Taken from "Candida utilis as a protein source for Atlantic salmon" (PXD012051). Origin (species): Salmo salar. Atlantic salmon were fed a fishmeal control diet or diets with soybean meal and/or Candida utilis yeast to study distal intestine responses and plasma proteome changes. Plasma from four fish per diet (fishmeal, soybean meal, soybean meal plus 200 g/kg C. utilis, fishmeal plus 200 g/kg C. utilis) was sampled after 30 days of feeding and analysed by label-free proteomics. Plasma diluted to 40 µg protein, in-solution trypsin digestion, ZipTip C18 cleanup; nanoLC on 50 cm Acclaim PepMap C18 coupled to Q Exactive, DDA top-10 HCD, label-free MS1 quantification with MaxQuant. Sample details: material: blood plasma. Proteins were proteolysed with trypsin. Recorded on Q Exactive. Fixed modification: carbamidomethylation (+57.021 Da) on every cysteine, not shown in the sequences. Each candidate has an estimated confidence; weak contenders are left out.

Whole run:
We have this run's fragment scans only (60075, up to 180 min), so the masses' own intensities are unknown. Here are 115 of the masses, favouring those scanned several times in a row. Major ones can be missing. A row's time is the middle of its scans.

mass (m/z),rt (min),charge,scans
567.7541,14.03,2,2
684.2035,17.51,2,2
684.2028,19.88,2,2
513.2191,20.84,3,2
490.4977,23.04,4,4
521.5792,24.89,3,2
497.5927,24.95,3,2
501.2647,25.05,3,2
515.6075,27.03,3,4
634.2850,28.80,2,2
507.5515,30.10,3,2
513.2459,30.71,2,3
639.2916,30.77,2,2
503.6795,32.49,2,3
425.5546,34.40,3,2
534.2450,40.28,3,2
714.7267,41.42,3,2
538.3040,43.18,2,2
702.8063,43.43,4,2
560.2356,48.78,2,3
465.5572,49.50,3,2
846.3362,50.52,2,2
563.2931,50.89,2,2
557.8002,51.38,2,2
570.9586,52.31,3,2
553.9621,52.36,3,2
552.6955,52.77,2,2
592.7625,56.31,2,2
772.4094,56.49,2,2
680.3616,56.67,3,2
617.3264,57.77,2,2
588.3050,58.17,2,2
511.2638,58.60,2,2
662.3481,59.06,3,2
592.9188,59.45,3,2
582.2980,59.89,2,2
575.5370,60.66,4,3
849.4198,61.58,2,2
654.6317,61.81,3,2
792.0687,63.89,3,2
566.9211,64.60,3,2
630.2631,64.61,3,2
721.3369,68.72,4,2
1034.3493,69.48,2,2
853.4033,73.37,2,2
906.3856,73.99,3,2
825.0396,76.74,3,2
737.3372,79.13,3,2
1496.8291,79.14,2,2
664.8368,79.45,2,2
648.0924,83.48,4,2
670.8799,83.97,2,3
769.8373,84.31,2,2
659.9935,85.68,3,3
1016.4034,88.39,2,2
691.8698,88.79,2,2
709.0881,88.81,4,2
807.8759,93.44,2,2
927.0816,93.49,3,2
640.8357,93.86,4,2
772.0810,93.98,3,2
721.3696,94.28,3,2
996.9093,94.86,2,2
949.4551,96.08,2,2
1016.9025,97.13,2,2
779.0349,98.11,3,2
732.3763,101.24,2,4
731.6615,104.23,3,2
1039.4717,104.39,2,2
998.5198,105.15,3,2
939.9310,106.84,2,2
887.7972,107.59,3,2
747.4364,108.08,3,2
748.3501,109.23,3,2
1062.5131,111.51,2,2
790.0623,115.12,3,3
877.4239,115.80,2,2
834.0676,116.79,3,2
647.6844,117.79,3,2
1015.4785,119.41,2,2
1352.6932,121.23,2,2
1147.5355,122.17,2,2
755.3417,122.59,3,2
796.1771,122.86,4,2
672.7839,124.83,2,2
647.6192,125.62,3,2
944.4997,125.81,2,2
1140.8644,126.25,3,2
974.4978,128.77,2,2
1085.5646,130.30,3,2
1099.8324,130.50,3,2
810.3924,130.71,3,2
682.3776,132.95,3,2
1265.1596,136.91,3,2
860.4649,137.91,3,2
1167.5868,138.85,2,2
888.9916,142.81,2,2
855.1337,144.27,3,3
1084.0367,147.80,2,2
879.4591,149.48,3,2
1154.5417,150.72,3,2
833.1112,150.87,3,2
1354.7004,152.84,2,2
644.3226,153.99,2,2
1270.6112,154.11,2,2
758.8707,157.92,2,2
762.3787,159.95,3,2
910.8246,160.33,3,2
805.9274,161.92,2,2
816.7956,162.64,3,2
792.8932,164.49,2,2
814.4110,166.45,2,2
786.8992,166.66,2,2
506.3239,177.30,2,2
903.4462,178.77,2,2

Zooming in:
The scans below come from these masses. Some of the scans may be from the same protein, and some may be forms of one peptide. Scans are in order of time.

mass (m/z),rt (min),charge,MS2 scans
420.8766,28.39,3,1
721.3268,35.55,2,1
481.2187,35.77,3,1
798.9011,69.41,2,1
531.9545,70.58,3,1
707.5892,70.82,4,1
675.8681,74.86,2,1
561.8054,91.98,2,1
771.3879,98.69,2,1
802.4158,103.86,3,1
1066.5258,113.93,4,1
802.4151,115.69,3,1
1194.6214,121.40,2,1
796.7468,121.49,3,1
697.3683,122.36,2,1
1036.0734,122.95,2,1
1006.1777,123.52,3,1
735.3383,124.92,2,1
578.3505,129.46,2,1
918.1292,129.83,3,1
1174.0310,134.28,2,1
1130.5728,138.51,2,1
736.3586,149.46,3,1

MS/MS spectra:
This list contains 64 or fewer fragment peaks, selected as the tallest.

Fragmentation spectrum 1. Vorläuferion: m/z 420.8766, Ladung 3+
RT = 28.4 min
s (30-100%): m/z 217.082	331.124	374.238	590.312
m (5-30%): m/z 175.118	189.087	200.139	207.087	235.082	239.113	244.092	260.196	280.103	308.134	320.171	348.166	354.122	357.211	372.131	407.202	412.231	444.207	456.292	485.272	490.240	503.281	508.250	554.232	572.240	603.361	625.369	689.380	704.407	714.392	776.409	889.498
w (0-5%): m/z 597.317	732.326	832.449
Best hit: M[Oxidation]SHLSVSENIK
ID confidence: 0.90
Peak assignments: 260.196 y2 | 374.238 y3 | 503.281 y4 | 590.312 y5 | 689.380 y6 | 776.409 y7 | 889.498 y8 | 372.131 b3 | 572.240 b5 | 357.211 y3-NH3 | 485.272 y4-H2O | 308.134 b3-CH4SO | 354.122 b3-H2O | 508.250 b5-CH4SO | 554.232 b5-H2O | 189.087 int. SE-CO | 217.082 int. SE | 244.092 int. EN | 331.124 int. SEN | 444.207 int. SENI

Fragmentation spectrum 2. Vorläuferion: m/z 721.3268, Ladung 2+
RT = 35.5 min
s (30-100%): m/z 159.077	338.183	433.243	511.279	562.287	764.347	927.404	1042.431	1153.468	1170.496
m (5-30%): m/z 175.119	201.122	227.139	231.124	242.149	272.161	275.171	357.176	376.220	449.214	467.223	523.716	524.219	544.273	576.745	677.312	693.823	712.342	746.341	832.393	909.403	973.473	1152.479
Best hit: SAIQDYSDEGTQK
ID confidence: 0.99
Peak assignments: 275.171 y2 | 376.220 y3 | 433.243 y4 | 562.287 y5 | 677.312 y6 | 764.347 y7 | 927.404 y8 | 1042.431 y9 | 1170.496 y10 | 159.077 b2 | 272.161 b3 | 544.273 y5-H2O | 746.341 y7-H2O | 909.403 y8-H2O | 1152.479 y10-H2O | 1153.468 y10-NH3 | 576.745 y10-H2O++ | 242.149 int. IQ | 357.176 int. IQD

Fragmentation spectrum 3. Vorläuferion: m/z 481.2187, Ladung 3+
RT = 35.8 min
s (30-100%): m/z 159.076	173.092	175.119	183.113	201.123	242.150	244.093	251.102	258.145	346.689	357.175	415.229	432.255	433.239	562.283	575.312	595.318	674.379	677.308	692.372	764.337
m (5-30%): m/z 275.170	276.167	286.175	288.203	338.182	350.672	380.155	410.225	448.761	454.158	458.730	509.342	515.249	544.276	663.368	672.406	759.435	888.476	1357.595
Same neutral mass as scan 2, at another charge and at about the same time. Recurring here: that scan's b2, y2, y4, y5, y6 and y7.
Best hit: SAIQDYSDEGTQK
ID confidence: 0.99
Peak assignments: 275.170 y2 | 433.239 y4 | 562.283 y5 | 677.308 y6 | 764.337 y7 | 159.076 b2 | 515.249 b5 | 258.145 y2-NH3 | 415.229 y4-H2O | 544.276 y5-H2O | 357.175 int. IQD

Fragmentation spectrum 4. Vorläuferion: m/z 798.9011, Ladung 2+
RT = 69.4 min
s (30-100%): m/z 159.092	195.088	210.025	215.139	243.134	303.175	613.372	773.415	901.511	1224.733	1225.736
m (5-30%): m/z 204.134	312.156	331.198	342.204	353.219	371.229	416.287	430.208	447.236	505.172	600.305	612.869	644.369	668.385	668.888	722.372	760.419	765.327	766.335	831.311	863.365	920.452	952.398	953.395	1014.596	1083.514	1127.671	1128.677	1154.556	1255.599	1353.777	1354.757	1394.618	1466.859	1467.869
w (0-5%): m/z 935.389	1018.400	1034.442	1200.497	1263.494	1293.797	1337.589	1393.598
Best hit: IEVTAYCNTELVGK
ID confidence: 0.99
Peak assignments: 204.134 y2 | 416.287 y4 | 760.419 y7 | 920.452 y8 | 1083.514 y9 | 1154.556 y10 | 1255.599 y11 | 243.134 b2 | 342.204 b3 | 215.139 a2 | 505.172 int. CNTE
Probably co-isolated: KLEPLIKEIVEQR, 2+, precursor 797.98. Ions: 371.229 b3 | 644.369 y5 | 773.415 y6 | 901.511 y7 | 1014.596 y8 | 1224.733 y10 | 1353.777 y11 | 1466.859 y12

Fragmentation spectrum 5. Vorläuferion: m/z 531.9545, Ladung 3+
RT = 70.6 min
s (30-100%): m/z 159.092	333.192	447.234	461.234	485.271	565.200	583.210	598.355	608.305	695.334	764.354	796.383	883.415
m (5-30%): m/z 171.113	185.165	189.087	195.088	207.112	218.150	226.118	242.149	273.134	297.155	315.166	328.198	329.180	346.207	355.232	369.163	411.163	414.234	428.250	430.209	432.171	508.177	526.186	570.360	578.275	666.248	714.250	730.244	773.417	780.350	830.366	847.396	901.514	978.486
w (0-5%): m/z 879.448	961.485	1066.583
Best hit: DKAVAILSTSFDQAK
ID confidence: 0.99
Peak assignments: 218.150 y2 | 346.207 y3 | 461.234 y4 | 608.305 y5 | 695.334 y6 | 796.383 y7 | 883.415 y8 | 315.166 b3 | 414.234 b4 | 485.271 b5 | 598.355 b6 | 328.198 y3-H2O | 329.180 y3-NH3 | 978.486 y9-H2O | 226.118 b2-H2O | 297.155 b3-H2O | 570.360 a6 | 171.113 int. AV | 189.087 int. ST | 242.149 int. AVA | 355.232 int. AVAI
Probably co-isolated: HGTDDGM[Oxidation]VWMNWK, 3+, precursor 531.56. Ions: 195.088 b2 | 333.192 y2 | 411.163 b4 | 447.234 y3 | 526.186 b5 | 578.275 y4 | 583.210 b6 | 730.244 b7 | 764.354 y5

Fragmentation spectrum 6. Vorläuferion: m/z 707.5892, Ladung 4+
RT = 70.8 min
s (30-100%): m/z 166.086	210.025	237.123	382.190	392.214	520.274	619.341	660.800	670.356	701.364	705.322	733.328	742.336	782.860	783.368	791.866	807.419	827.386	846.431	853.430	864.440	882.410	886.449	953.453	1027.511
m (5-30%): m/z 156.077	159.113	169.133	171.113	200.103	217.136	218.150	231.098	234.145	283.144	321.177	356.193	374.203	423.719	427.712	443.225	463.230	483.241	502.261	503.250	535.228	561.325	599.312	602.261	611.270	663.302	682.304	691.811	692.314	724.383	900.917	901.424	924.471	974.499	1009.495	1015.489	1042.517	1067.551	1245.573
Best hit: IMHTEFSVDHQGTVAFYGTSVQASSK
ID confidence: 0.99
Peak assignments: 234.145 y2 | 321.177 y3 | 392.214 y4 | 520.274 y5 | 619.341 y6 | 807.419 y8 | 864.440 y9 | 1027.511 y10 | 382.190 b3 | 483.241 b4 | 663.302 b11++ | 691.811 b12++ | 742.336 b13++ | 791.866 b14++ | 827.386 b15++ | 900.917 b16++ | 374.203 y4-H2O | 502.261 y5-H2O | 503.250 y5-NH3 | 846.431 y9-H2O | 423.719 y9-H2O++ | 1009.495 y10-H2O | 733.328 b13-H2O++ | 782.860 b14-H2O++ | 1245.573 b23-NH3++ | 217.136 a2 | 171.113 int. VA | 200.103 int. QA | 231.098 int. TE | 692.314 b12++ 13C | 783.368 b14-H2O++ 13C | 901.424 b16++ 13C

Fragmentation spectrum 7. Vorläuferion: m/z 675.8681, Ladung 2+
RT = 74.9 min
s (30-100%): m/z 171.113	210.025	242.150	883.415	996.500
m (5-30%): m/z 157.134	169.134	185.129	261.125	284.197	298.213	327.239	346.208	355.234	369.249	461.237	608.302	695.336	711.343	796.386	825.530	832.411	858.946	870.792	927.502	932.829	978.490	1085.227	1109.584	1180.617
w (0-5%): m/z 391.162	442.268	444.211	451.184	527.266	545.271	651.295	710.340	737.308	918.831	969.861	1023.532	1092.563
Relative to scan 5, the neutral mass is about 243.12 Da lighter. Recurring here: that scan's y3, y4, y5, y6, y7 and y8. Moved by the same mass: that scan's b4 to 171.113 (b2 here), b5 to 242.150 (b3 here), b6 to 355.234 (b4 here).
Best hit: AVAILSTSFDQAK
ID confidence: 0.99
Peak assignments: 346.208 y3 | 461.237 y4 | 608.302 y5 | 695.336 y6 | 796.386 y7 | 883.415 y8 | 996.500 y9 | 1109.584 y10 | 1180.617 y11 | 171.113 b2 | 242.150 b3 | 355.234 b4 | 444.211 y4-NH3 | 978.490 y9-H2O | 1092.563 y10-NH3 | 327.239 a4 | 157.134 int. AI-CO | 185.129 int. AI | 284.197 int. VAI | 298.213 int. AIL | 391.162 int. FDQ | 451.184 int. TSFD

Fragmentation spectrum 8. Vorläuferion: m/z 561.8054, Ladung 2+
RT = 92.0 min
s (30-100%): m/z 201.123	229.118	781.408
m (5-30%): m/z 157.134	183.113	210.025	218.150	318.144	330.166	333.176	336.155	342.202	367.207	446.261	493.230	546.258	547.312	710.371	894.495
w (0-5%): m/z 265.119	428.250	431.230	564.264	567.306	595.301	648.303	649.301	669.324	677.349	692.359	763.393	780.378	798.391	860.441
Best hit: DLLAYTLDAK
ID confidence: 0.99
Peak assignments: 218.150 y2 | 333.176 y3 | 446.261 y4 | 547.312 y5 | 710.371 y6 | 781.408 y7 | 894.495 y8 | 229.118 b2 | 342.202 b3 | 677.349 b6 | 428.250 y4-H2O | 692.359 y6-H2O | 763.393 y7-H2O | 201.123 a2 | 265.119 int. YT | 318.144 int. AYT-H2O | 330.166 int. TLD | 336.155 int. AYT | 493.230 int. YTLD

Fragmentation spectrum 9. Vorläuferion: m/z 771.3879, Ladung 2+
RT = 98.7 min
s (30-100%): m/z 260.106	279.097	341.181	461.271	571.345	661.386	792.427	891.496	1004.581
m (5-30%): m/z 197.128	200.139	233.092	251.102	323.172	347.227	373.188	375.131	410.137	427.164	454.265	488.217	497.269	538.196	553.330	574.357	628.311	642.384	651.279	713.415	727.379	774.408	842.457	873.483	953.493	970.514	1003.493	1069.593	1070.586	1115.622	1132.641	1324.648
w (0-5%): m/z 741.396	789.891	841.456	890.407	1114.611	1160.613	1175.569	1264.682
Best hit: YDMQIVMSLNTVK
ID confidence: 0.99
Peak assignments: 347.227 y3 | 461.271 y4 | 574.357 y5 | 661.386 y6 | 792.427 y7 | 891.496 y8 | 1004.581 y9 | 1132.641 y10 | 279.097 b2 | 410.137 b3 | 538.196 b4 | 651.279 b5 | 873.483 y8-H2O | 1115.622 y10-NH3 | 251.102 a2 | 260.106 int. MQ | 373.188 int. MQI | 375.131 int. DMQ | 488.217 int. DMQI

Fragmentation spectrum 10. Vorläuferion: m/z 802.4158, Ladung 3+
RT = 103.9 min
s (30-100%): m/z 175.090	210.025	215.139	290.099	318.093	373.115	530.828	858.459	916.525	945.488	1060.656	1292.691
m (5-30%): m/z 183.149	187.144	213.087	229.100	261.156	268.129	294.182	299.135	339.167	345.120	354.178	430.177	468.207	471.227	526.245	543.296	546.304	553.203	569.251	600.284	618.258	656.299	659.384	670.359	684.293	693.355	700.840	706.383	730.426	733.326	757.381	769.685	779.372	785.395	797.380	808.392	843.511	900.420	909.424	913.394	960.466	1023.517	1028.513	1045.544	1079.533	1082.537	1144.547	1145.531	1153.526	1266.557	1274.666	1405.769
Best hit: KNPEMITIGIDM[Oxidation]EPIFNAINK with an M+1 precursor
ID confidence: 0.45
Close rivals: anything else [0.55]
Peak assignments: 261.156 y2 | 706.383 y6 | 916.525 y8 | 600.284 b5 | 797.380 b7-NH3

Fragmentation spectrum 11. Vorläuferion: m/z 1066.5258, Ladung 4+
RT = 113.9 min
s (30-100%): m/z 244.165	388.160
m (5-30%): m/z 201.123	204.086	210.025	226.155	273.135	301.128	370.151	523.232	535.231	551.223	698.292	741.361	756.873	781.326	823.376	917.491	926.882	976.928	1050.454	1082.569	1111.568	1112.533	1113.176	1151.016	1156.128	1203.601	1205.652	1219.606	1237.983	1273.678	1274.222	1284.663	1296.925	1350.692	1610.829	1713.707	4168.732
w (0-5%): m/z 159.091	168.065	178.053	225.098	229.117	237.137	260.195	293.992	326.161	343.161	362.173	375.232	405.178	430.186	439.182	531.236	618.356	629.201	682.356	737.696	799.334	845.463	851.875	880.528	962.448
Best hit: YSHYFTMDNGEQEIHVFAQVN[Deamidated]GEVNLDALREPISIPK with an M+1 precursor
ID confidence: 0.65
Close rivals: YSHYFTMDNGEQEIHVFAQVNGEVN[Deamidated]LDALREPISIPK with an M+1 precursor [0.10]; anything else [0.25]
Peak assignments for the leading candidate: 244.165 y2 | 375.232 y10+++ | 1156.128 y21++ | 1205.652 y22++ | 1111.568 y30+++ | 388.160 b3 | 551.223 b4 | 698.292 b5 | 799.334 b6 | 926.882 b15++ | 226.155 y2-H2O | 370.151 b3-H2O | 781.326 b6-H2O | 523.232 a4 | 201.123 int. IS | 225.098 int. SH | 229.117 int. EV | 273.135 int. HY-CO | 301.128 int. HY | 343.161 int. QVN[Deamidated] | 535.231 int. SHYF

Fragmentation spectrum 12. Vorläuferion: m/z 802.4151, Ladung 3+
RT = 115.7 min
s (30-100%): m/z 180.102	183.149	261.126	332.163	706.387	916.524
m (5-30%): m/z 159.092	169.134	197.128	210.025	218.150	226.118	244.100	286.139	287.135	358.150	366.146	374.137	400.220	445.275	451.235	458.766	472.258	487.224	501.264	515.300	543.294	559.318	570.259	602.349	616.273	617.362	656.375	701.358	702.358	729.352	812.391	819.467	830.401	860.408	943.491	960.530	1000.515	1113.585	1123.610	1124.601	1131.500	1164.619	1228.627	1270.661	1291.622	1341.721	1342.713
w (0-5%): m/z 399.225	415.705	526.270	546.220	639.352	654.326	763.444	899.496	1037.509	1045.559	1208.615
Best hit: KNPEM[Oxidation]ITIGIDMEPIFNAINK with an M+1 precursor
ID confidence: 0.95
Peak assignments: 445.275 y4 | 559.318 y5 | 706.387 y6 | 819.467 y7 | 916.524 y8 | 458.766 y8++ | 1045.559 y9 | 1291.622 y11 | 616.273 b5 | 729.352 b6 | 830.401 b7 | 415.705 b7++ | 943.491 b8 | 472.258 b8++ | 1000.515 b9 | 1113.585 b10 | 1228.627 b11 | 899.496 y8-NH3 | 226.118 b2-NH3 | 451.235 b4-H2O | 812.391 b7-H2O | 1164.619 b11-CH4SO | 701.358 a6 | 286.139 int. GID | 374.137 int. PEM[Oxidation] | 487.224 int. PEM[Oxidation]I | 543.294 int. PIFNA | 656.375 int. PIFNAI | 702.358 a6 13C

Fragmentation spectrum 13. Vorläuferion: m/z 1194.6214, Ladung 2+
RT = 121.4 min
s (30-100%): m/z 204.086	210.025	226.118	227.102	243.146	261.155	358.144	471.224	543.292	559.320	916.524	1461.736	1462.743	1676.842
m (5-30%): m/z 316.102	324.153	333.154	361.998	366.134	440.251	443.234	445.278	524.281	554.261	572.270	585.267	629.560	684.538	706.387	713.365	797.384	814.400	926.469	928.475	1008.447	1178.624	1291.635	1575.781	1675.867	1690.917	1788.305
Best hit: KNPEMITIGIDMEPIFNAINK
ID confidence: 0.99
Peak assignments: 261.155 y2 | 445.278 y4 | 559.320 y5 | 706.387 y6 | 916.524 y8 | 1291.635 y11 | 1461.736 y13 | 1675.867 y15 | 243.146 b2 | 713.365 b6 | 226.118 b2-NH3 | 797.384 b7-NH3 | 333.154 int. FNA | 358.144 int. PEM | 471.224 int. PEMI | 543.292 int. PIFNA | 1462.743 y13 13C

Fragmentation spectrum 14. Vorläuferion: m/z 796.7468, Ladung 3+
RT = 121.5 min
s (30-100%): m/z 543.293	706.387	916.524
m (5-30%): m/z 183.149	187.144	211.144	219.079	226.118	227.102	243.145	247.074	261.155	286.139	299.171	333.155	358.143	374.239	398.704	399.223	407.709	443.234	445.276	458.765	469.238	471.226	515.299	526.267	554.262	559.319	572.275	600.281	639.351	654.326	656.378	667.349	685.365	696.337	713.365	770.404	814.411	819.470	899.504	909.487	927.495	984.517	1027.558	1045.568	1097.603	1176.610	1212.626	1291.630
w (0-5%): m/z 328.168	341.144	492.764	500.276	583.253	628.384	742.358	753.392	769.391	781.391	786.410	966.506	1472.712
Same neutral mass as scan 13, at another charge and at about the same time. Recurring here: scan 13's b2, b6, y2, y4, y5, y6, y8 and y11.
Best hit: KNPEMITIGIDMEPIFNAINK
ID confidence: 0.99
Peak assignments: 261.155 y2 | 374.239 y3 | 445.276 y4 | 559.319 y5 | 706.387 y6 | 819.470 y7 | 916.524 y8 | 458.765 y8++ | 1045.568 y9 | 1176.610 y10 | 1291.630 y11 | 243.145 b2 | 469.238 b4 | 600.281 b5 | 713.365 b6 | 814.411 b7 | 407.709 b7++ | 927.495 b8 | 984.517 b9 | 492.764 b9++ | 1097.603 b10 | 1212.626 b11 | 1472.712 b13 | 899.504 y8-NH3 | 1027.558 y9-H2O | 226.118 b2-NH3 | 583.253 b5-NH3 | 696.337 b6-NH3 | 398.704 b7-H2O++ | 909.487 b8-H2O | 966.506 b9-H2O | 685.365 a6 | 183.149 int. PI-CO | 211.144 int. PI | 219.079 int. DM-CO | 227.102 int. PE | 247.074 int. DM | 286.139 int. GID | 299.171 int. NAI | 333.155 int. FNA | 341.144 int. NPE | 358.143 int. PEM | 399.223 int. IGID | 471.226 int. PEMI | 543.293 int. PIFNA | 572.275 int. PEMIT | 656.378 int. PIFNAI

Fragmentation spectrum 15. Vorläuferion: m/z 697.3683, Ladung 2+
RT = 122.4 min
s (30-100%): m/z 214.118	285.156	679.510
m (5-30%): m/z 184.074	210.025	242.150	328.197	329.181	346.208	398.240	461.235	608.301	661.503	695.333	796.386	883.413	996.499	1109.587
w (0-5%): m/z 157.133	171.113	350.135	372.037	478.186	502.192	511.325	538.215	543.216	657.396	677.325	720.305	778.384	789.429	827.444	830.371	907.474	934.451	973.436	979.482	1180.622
Against scan 7, this peptide measures about 43.00 Da heavier. The peaks in common include that scan's y4, y5, y6, y7, y8, y9, y10 and y11. Shifted by that mass: that scan's b2 to 214.118, b3 to 285.156, b4 to 398.240.
Best hit: [Carbamyl]-AVAILSTSFDQAK
ID confidence: 0.90
Peak assignments: 346.208 y3 | 461.235 y4 | 608.301 y5 | 695.333 y6 | 796.386 y7 | 883.413 y8 | 996.499 y9 | 1109.587 y10 | 1180.622 y11 | 214.118 b2 | 285.156 b3 | 398.240 b4 | 511.325 b5 | 328.197 y3-H2O | 329.181 y3-NH3 | 677.325 y6-H2O | 979.482 y9-NH3 | 171.113 int. VA | 350.135 int. SFD

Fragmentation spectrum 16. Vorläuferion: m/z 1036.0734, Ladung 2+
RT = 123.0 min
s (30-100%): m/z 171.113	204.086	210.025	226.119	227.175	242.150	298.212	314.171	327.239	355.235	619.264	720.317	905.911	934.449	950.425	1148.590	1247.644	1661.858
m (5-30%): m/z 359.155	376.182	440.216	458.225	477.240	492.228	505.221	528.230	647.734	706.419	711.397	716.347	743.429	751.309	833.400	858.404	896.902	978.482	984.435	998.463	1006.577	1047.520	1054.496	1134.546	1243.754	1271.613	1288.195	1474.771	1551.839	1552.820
Best hit: AVALLEGGIVTLTLTNEGN[Deamidated]GK
ID confidence: 0.80
Close rivals: anything else [0.20]
Peak assignments: 376.182 y4 | 505.221 y5 | 619.264 y6 | 720.317 y7 | 833.400 y8 | 934.449 y9 | 1047.520 y10 | 1148.590 y11 | 1247.644 y12 | 1474.771 y15 | 171.113 b2 | 242.150 b3 | 355.235 b4 | 711.397 b8 | 359.155 y4-NH3 | 1006.577 b11-H2O | 327.239 a4 | 298.212 int. ALL | 458.225 int. LTNE

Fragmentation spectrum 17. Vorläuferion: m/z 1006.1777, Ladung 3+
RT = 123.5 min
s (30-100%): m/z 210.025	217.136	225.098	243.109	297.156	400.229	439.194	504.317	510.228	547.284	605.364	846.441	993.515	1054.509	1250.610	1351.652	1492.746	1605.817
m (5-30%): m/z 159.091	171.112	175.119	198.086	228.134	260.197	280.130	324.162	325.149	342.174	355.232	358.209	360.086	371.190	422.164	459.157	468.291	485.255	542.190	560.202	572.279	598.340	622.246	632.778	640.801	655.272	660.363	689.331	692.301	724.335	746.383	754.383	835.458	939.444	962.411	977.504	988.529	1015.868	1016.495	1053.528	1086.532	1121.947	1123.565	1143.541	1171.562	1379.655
Best hit: QNVNAEASIFSHIIIEANTETETPFIK
ID confidence: 0.90
Peak assignments: 260.197 y2 | 504.317 y4 | 605.364 y5 | 835.458 y7 | 1250.610 y11 | 1379.655 y12 | 1492.746 y13 | 1605.817 y14 | 243.109 b2 | 342.174 b3 | 225.098 b2-H2O | 324.162 b3-H2O | 325.149 b3-NH3 | 439.194 b4-NH3 | 510.228 b5-NH3 | 1143.541 b11-H2O | 640.801 b12-H2O++ | 754.383 b14-NH3++ | 358.209 int. PFI

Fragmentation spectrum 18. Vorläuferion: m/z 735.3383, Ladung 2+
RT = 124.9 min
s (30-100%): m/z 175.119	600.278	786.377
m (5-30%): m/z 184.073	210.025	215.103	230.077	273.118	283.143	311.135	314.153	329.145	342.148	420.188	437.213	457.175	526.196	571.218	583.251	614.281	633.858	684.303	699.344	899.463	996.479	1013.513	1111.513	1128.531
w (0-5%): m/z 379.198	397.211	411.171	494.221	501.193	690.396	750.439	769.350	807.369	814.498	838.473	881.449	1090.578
Best hit: [Gln->pyro-Glu]-QMVDNISVYFDR
ID confidence: 0.99
Peak assignments: 175.119 y1 | 437.213 y3 | 600.278 y4 | 699.344 y5 | 786.377 y6 | 899.463 y7 | 1013.513 y8 | 1128.531 y9 | 342.148 b3 | 457.175 b4 | 571.218 b5 | 684.303 b6 | 273.118 y2-NH3 | 420.188 y3-NH3 | 583.251 y4-NH3 | 769.350 y6-NH3 | 881.449 y7-H2O | 996.479 y8-NH3 | 1111.513 y9-NH3 | 314.153 a3 | 215.103 int. VD | 230.077 int. DN | 329.145 int. VDN

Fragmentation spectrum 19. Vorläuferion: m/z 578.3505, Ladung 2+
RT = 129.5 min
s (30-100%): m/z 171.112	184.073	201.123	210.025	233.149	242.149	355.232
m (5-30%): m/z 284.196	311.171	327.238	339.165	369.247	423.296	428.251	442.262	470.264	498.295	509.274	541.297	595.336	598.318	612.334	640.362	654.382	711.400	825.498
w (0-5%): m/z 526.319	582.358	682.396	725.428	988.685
Best hit: AVALLEGGIVTL
ID confidence: 0.99
Peak assignments: 233.149 y2 | 171.112 b2 | 242.149 b3 | 355.232 b4 | 654.382 b7 | 711.400 b8 | 327.238 a4 | 201.123 int. VT | 284.196 int. VAL

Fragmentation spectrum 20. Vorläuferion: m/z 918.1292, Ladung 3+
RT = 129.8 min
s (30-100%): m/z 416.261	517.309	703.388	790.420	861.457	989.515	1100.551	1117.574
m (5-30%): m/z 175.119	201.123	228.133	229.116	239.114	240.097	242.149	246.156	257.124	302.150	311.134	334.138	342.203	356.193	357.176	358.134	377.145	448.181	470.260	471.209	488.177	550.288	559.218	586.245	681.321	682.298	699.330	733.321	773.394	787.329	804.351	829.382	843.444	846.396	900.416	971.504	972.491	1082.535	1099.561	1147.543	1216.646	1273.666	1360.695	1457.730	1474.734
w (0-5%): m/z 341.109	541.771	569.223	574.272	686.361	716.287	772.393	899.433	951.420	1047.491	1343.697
Best hit: IDLQNDFAFTLNSGVQQASWTGLAR
ID confidence: 0.99
Peak assignments: 175.119 y1 | 246.156 y2 | 416.261 y4 | 517.309 y5 | 703.388 y6 | 790.420 y7 | 861.457 y8 | 989.515 y9 | 1117.574 y10 | 1216.646 y11 | 1273.666 y12 | 1360.695 y13 | 1474.734 y14 | 229.116 b2 | 342.203 b3 | 470.260 b4 | 699.330 b6 | 846.396 b7 | 686.361 y6-NH3 | 773.394 y7-NH3 | 843.444 y8-H2O | 971.504 y9-H2O | 972.491 y9-NH3 | 1099.561 y10-H2O | 1100.551 y10-NH3 | 550.288 y10-H2O++ | 681.321 b6-H2O | 682.298 b6-NH3 | 899.433 b8-H2O | 900.416 b8-NH3 | 1147.543 b10-H2O | 201.123 a2 | 228.133 int. LN | 242.149 int. LQ | 257.124 int. QQ | 334.138 int. DFA | 356.193 int. LQN | 357.176 int. DLQ | 358.134 int. QND | 377.145 int. NDF | 448.181 int. NDFA

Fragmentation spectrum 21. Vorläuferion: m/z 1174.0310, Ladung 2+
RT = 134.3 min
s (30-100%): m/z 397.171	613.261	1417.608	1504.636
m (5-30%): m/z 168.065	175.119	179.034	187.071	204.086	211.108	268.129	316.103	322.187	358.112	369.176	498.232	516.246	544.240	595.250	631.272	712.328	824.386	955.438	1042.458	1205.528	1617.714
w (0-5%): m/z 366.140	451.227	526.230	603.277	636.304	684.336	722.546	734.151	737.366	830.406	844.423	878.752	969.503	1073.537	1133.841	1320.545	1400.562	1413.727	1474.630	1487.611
Best hit: LN[Ammonia-loss]GEFSVISPDYSMSTNAEFR
ID confidence: 0.75
Close rivals: anything else [0.25]
Peak assignments: 175.119 y1 | 322.187 y2 | 451.227 y3 | 636.304 y5 | 737.366 y6 | 824.386 y7 | 955.438 y8 | 1042.458 y9 | 1205.528 y10 | 603.277 y10++ | 1320.545 y11 | 1417.608 y12 | 1504.636 y13 | 1617.714 y14 | 211.108 b2 | 268.129 b3 | 397.171 b4 | 544.240 b5 | 631.272 b6 | 1400.562 y12-NH3 | 1487.611 y13-NH3 | 526.230 b5-H2O | 613.261 b6-H2O | 712.328 b7-H2O | 369.176 a4 | 516.246 a5 | 187.071 int. GE

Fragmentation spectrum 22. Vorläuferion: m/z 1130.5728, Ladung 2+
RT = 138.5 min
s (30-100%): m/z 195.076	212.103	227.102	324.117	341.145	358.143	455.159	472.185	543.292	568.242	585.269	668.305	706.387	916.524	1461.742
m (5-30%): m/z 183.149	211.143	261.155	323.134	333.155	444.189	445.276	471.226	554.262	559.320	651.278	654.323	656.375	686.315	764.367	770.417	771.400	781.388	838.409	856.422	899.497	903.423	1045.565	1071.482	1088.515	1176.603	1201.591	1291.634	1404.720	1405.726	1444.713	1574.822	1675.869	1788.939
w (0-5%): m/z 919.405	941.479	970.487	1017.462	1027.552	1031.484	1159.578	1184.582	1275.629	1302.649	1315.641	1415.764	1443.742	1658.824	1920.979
Against scan 14, this peptide measures about 128.09 Da lighter. Shared peaks include scan 14's y2, y4, y5, y6, y8, y9, y10 and y11. Moved by the same mass: scan 14's b4 to 341.145 (b3 here), b5 to 472.185 (b4 here), b6 to 585.269 (b5 here), b7 to 686.315 (b6 here), b9 to 856.422 (b8 here).
Best hit: NPEMITIGIDMEPIFNAINK
ID confidence: 0.99
Peak assignments: 261.155 y2 | 445.276 y4 | 559.320 y5 | 706.387 y6 | 916.524 y8 | 1045.565 y9 | 1176.603 y10 | 1291.634 y11 | 1404.720 y12 | 1461.742 y13 | 1574.822 y14 | 1675.869 y15 | 1788.939 y16 | 212.103 b2 | 341.145 b3 | 472.185 b4 | 585.269 b5 | 686.315 b6 | 856.422 b8 | 899.497 y8-NH3 | 1027.552 y9-H2O | 1159.578 y10-NH3 | 1444.713 y13-NH3 | 195.076 b2-NH3 | 323.134 b3-H2O | 324.117 b3-NH3 | 455.159 b4-NH3 | 568.242 b5-NH3 | 668.305 b6-H2O | 781.388 b7-H2O | 838.409 b8-H2O | 444.189 a4 | 183.149 int. PI-CO | 211.143 int. PI | 227.102 int. PE | 333.155 int. FNA | 358.143 int. PEM | 471.226 int. PEMI | 543.292 int. PIFNA | 656.375 int. PIFNAI | 1405.726 y12 13C

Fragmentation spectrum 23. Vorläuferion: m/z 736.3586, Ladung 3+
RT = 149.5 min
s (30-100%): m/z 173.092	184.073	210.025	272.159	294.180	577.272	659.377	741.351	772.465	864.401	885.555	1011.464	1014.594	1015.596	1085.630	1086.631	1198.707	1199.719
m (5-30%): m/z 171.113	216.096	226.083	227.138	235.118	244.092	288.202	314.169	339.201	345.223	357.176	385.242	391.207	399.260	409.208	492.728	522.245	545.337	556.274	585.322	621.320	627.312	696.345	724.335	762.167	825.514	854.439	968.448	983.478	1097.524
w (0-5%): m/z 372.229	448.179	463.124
Best hit: [Carbamyl]-IMPHVNEFVNELNAFDFK
ID confidence: 0.75
Close rivals: anything else [0.25]
Peak assignments: 294.180 y2 | 409.208 y3 | 556.274 y4 | 627.312 y5 | 741.351 y6 | 854.439 y7 | 983.478 y8 | 1097.524 y9 | 522.245 b4 | 621.320 b5 | 864.401 b7 | 1011.464 b8 | 724.335 y6-NH3 | 357.176 int. NEL | 448.179 int. NAFD | 577.272 int. PHVNE

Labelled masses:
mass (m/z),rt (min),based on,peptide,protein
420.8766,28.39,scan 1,M[Oxidation]SHLSVSENIK,Apolipoprotein B-100 (A0A1S3M854)
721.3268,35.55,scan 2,SAIQDYSDEGTQK,Apolipoprotein B-100 (A0A1S3M854)
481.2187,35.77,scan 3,SAIQDYSDEGTQK,Apolipoprotein B-100 (A0A1S3M854)
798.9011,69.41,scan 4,IEVTAYCNTELVGK,Apolipoprotein B-100 (A0A1S3M854)
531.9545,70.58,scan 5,DKAVAILSTSFDQAK,Apolipoprotein B-100 (A0A1S3M854)
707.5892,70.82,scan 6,IMHTEFSVDHQGTVAFYGTSVQASSK,Apolipoprotein B-100 (A0A1S3M854)
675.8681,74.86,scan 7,AVAILSTSFDQAK,Apolipoprotein B-100 (A0A1S3M854)
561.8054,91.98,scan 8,DLLAYTLDAK,Apolipoprotein B-100 (A0A1S3M854)
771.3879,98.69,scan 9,YDMQIVMSLNTVK,Apolipoprotein B-100 (A0A1S3M854)
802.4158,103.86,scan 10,KNPEMITIGIDM[Oxidation]EPIFNAINK with an M+1 precursor (only a guess),"Apolipoprotein B-100 (A0A1S3M854), if the peptide is right"
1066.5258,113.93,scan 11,YSHYFTMDNGEQEIHVFAQVN[Deamidated]GEVNLDALREPISIPK with an M+1 precursor (uncertain),"Apolipoprotein B-100 (A0A1S3M854), if the peptide is right"
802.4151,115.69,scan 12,KNPEM[Oxidation]ITIGIDMEPIFNAINK with an M+1 precursor,Apolipoprotein B-100 (A0A1S3M854)
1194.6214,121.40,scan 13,KNPEMITIGIDMEPIFNAINK,Apolipoprotein B-100 (A0A1S3M854)
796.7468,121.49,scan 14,KNPEMITIGIDMEPIFNAINK,Apolipoprotein B-100 (A0A1S3M854)
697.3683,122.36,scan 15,[Carbamyl]-AVAILSTSFDQAK,Apolipoprotein B-100 (A0A1S3M854)
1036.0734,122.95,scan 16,AVALLEGGIVTLTLTNEGN[Deamidated]GK (uncertain),"Apolipoprotein B-100 (A0A1S3M854), if the peptide is right"
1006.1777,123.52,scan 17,QNVNAEASIFSHIIIEANTETETPFIK,Apolipoprotein B-100 (A0A1S3M854)
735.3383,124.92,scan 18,[Gln->pyro-Glu]-QMVDNISVYFDR,Apolipoprotein B-100 (A0A1S3M854)
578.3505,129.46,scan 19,AVALLEGGIVTL,Apolipoprotein B-100 (A0A1S3M854)
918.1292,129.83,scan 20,IDLQNDFAFTLNSGVQQASWTGLAR,Apolipoprotein B-100 (A0A1S3M854)
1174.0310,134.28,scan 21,LN[Ammonia-loss]GEFSVISPDYSMSTNAEFR (uncertain),"Apolipoprotein B-100 (A0A1S3M854), if the peptide is right"
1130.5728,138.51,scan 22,NPEMITIGIDMEPIFNAINK,Apolipoprotein B-100 (A0A1S3M854)
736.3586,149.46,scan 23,[Carbamyl]-IMPHVNEFVNELNAFDFK (uncertain),"Apolipoprotein B-100 (A0A1S3M854), if the peptide is right"

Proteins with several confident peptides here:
- Scans 1, 2, 3, 4, 5, 6, 7, 8, 9, 12, 13, 14, 15, 17, 18, 19, 20 and 22: 14 peptides of Apolipoprotein B-100 (LOC106571178, A0A1S3M854). These scans cover residues 2216-2227, 2304-2313, 2321-2357, 2412-2423, 2433-2458, 2474-2500, 2517-2530, 2570-2594, 2676-2696 and 2710-2724 of its 3313 residues. Scans 10, 11, 16, 21 and 23 may belong here too.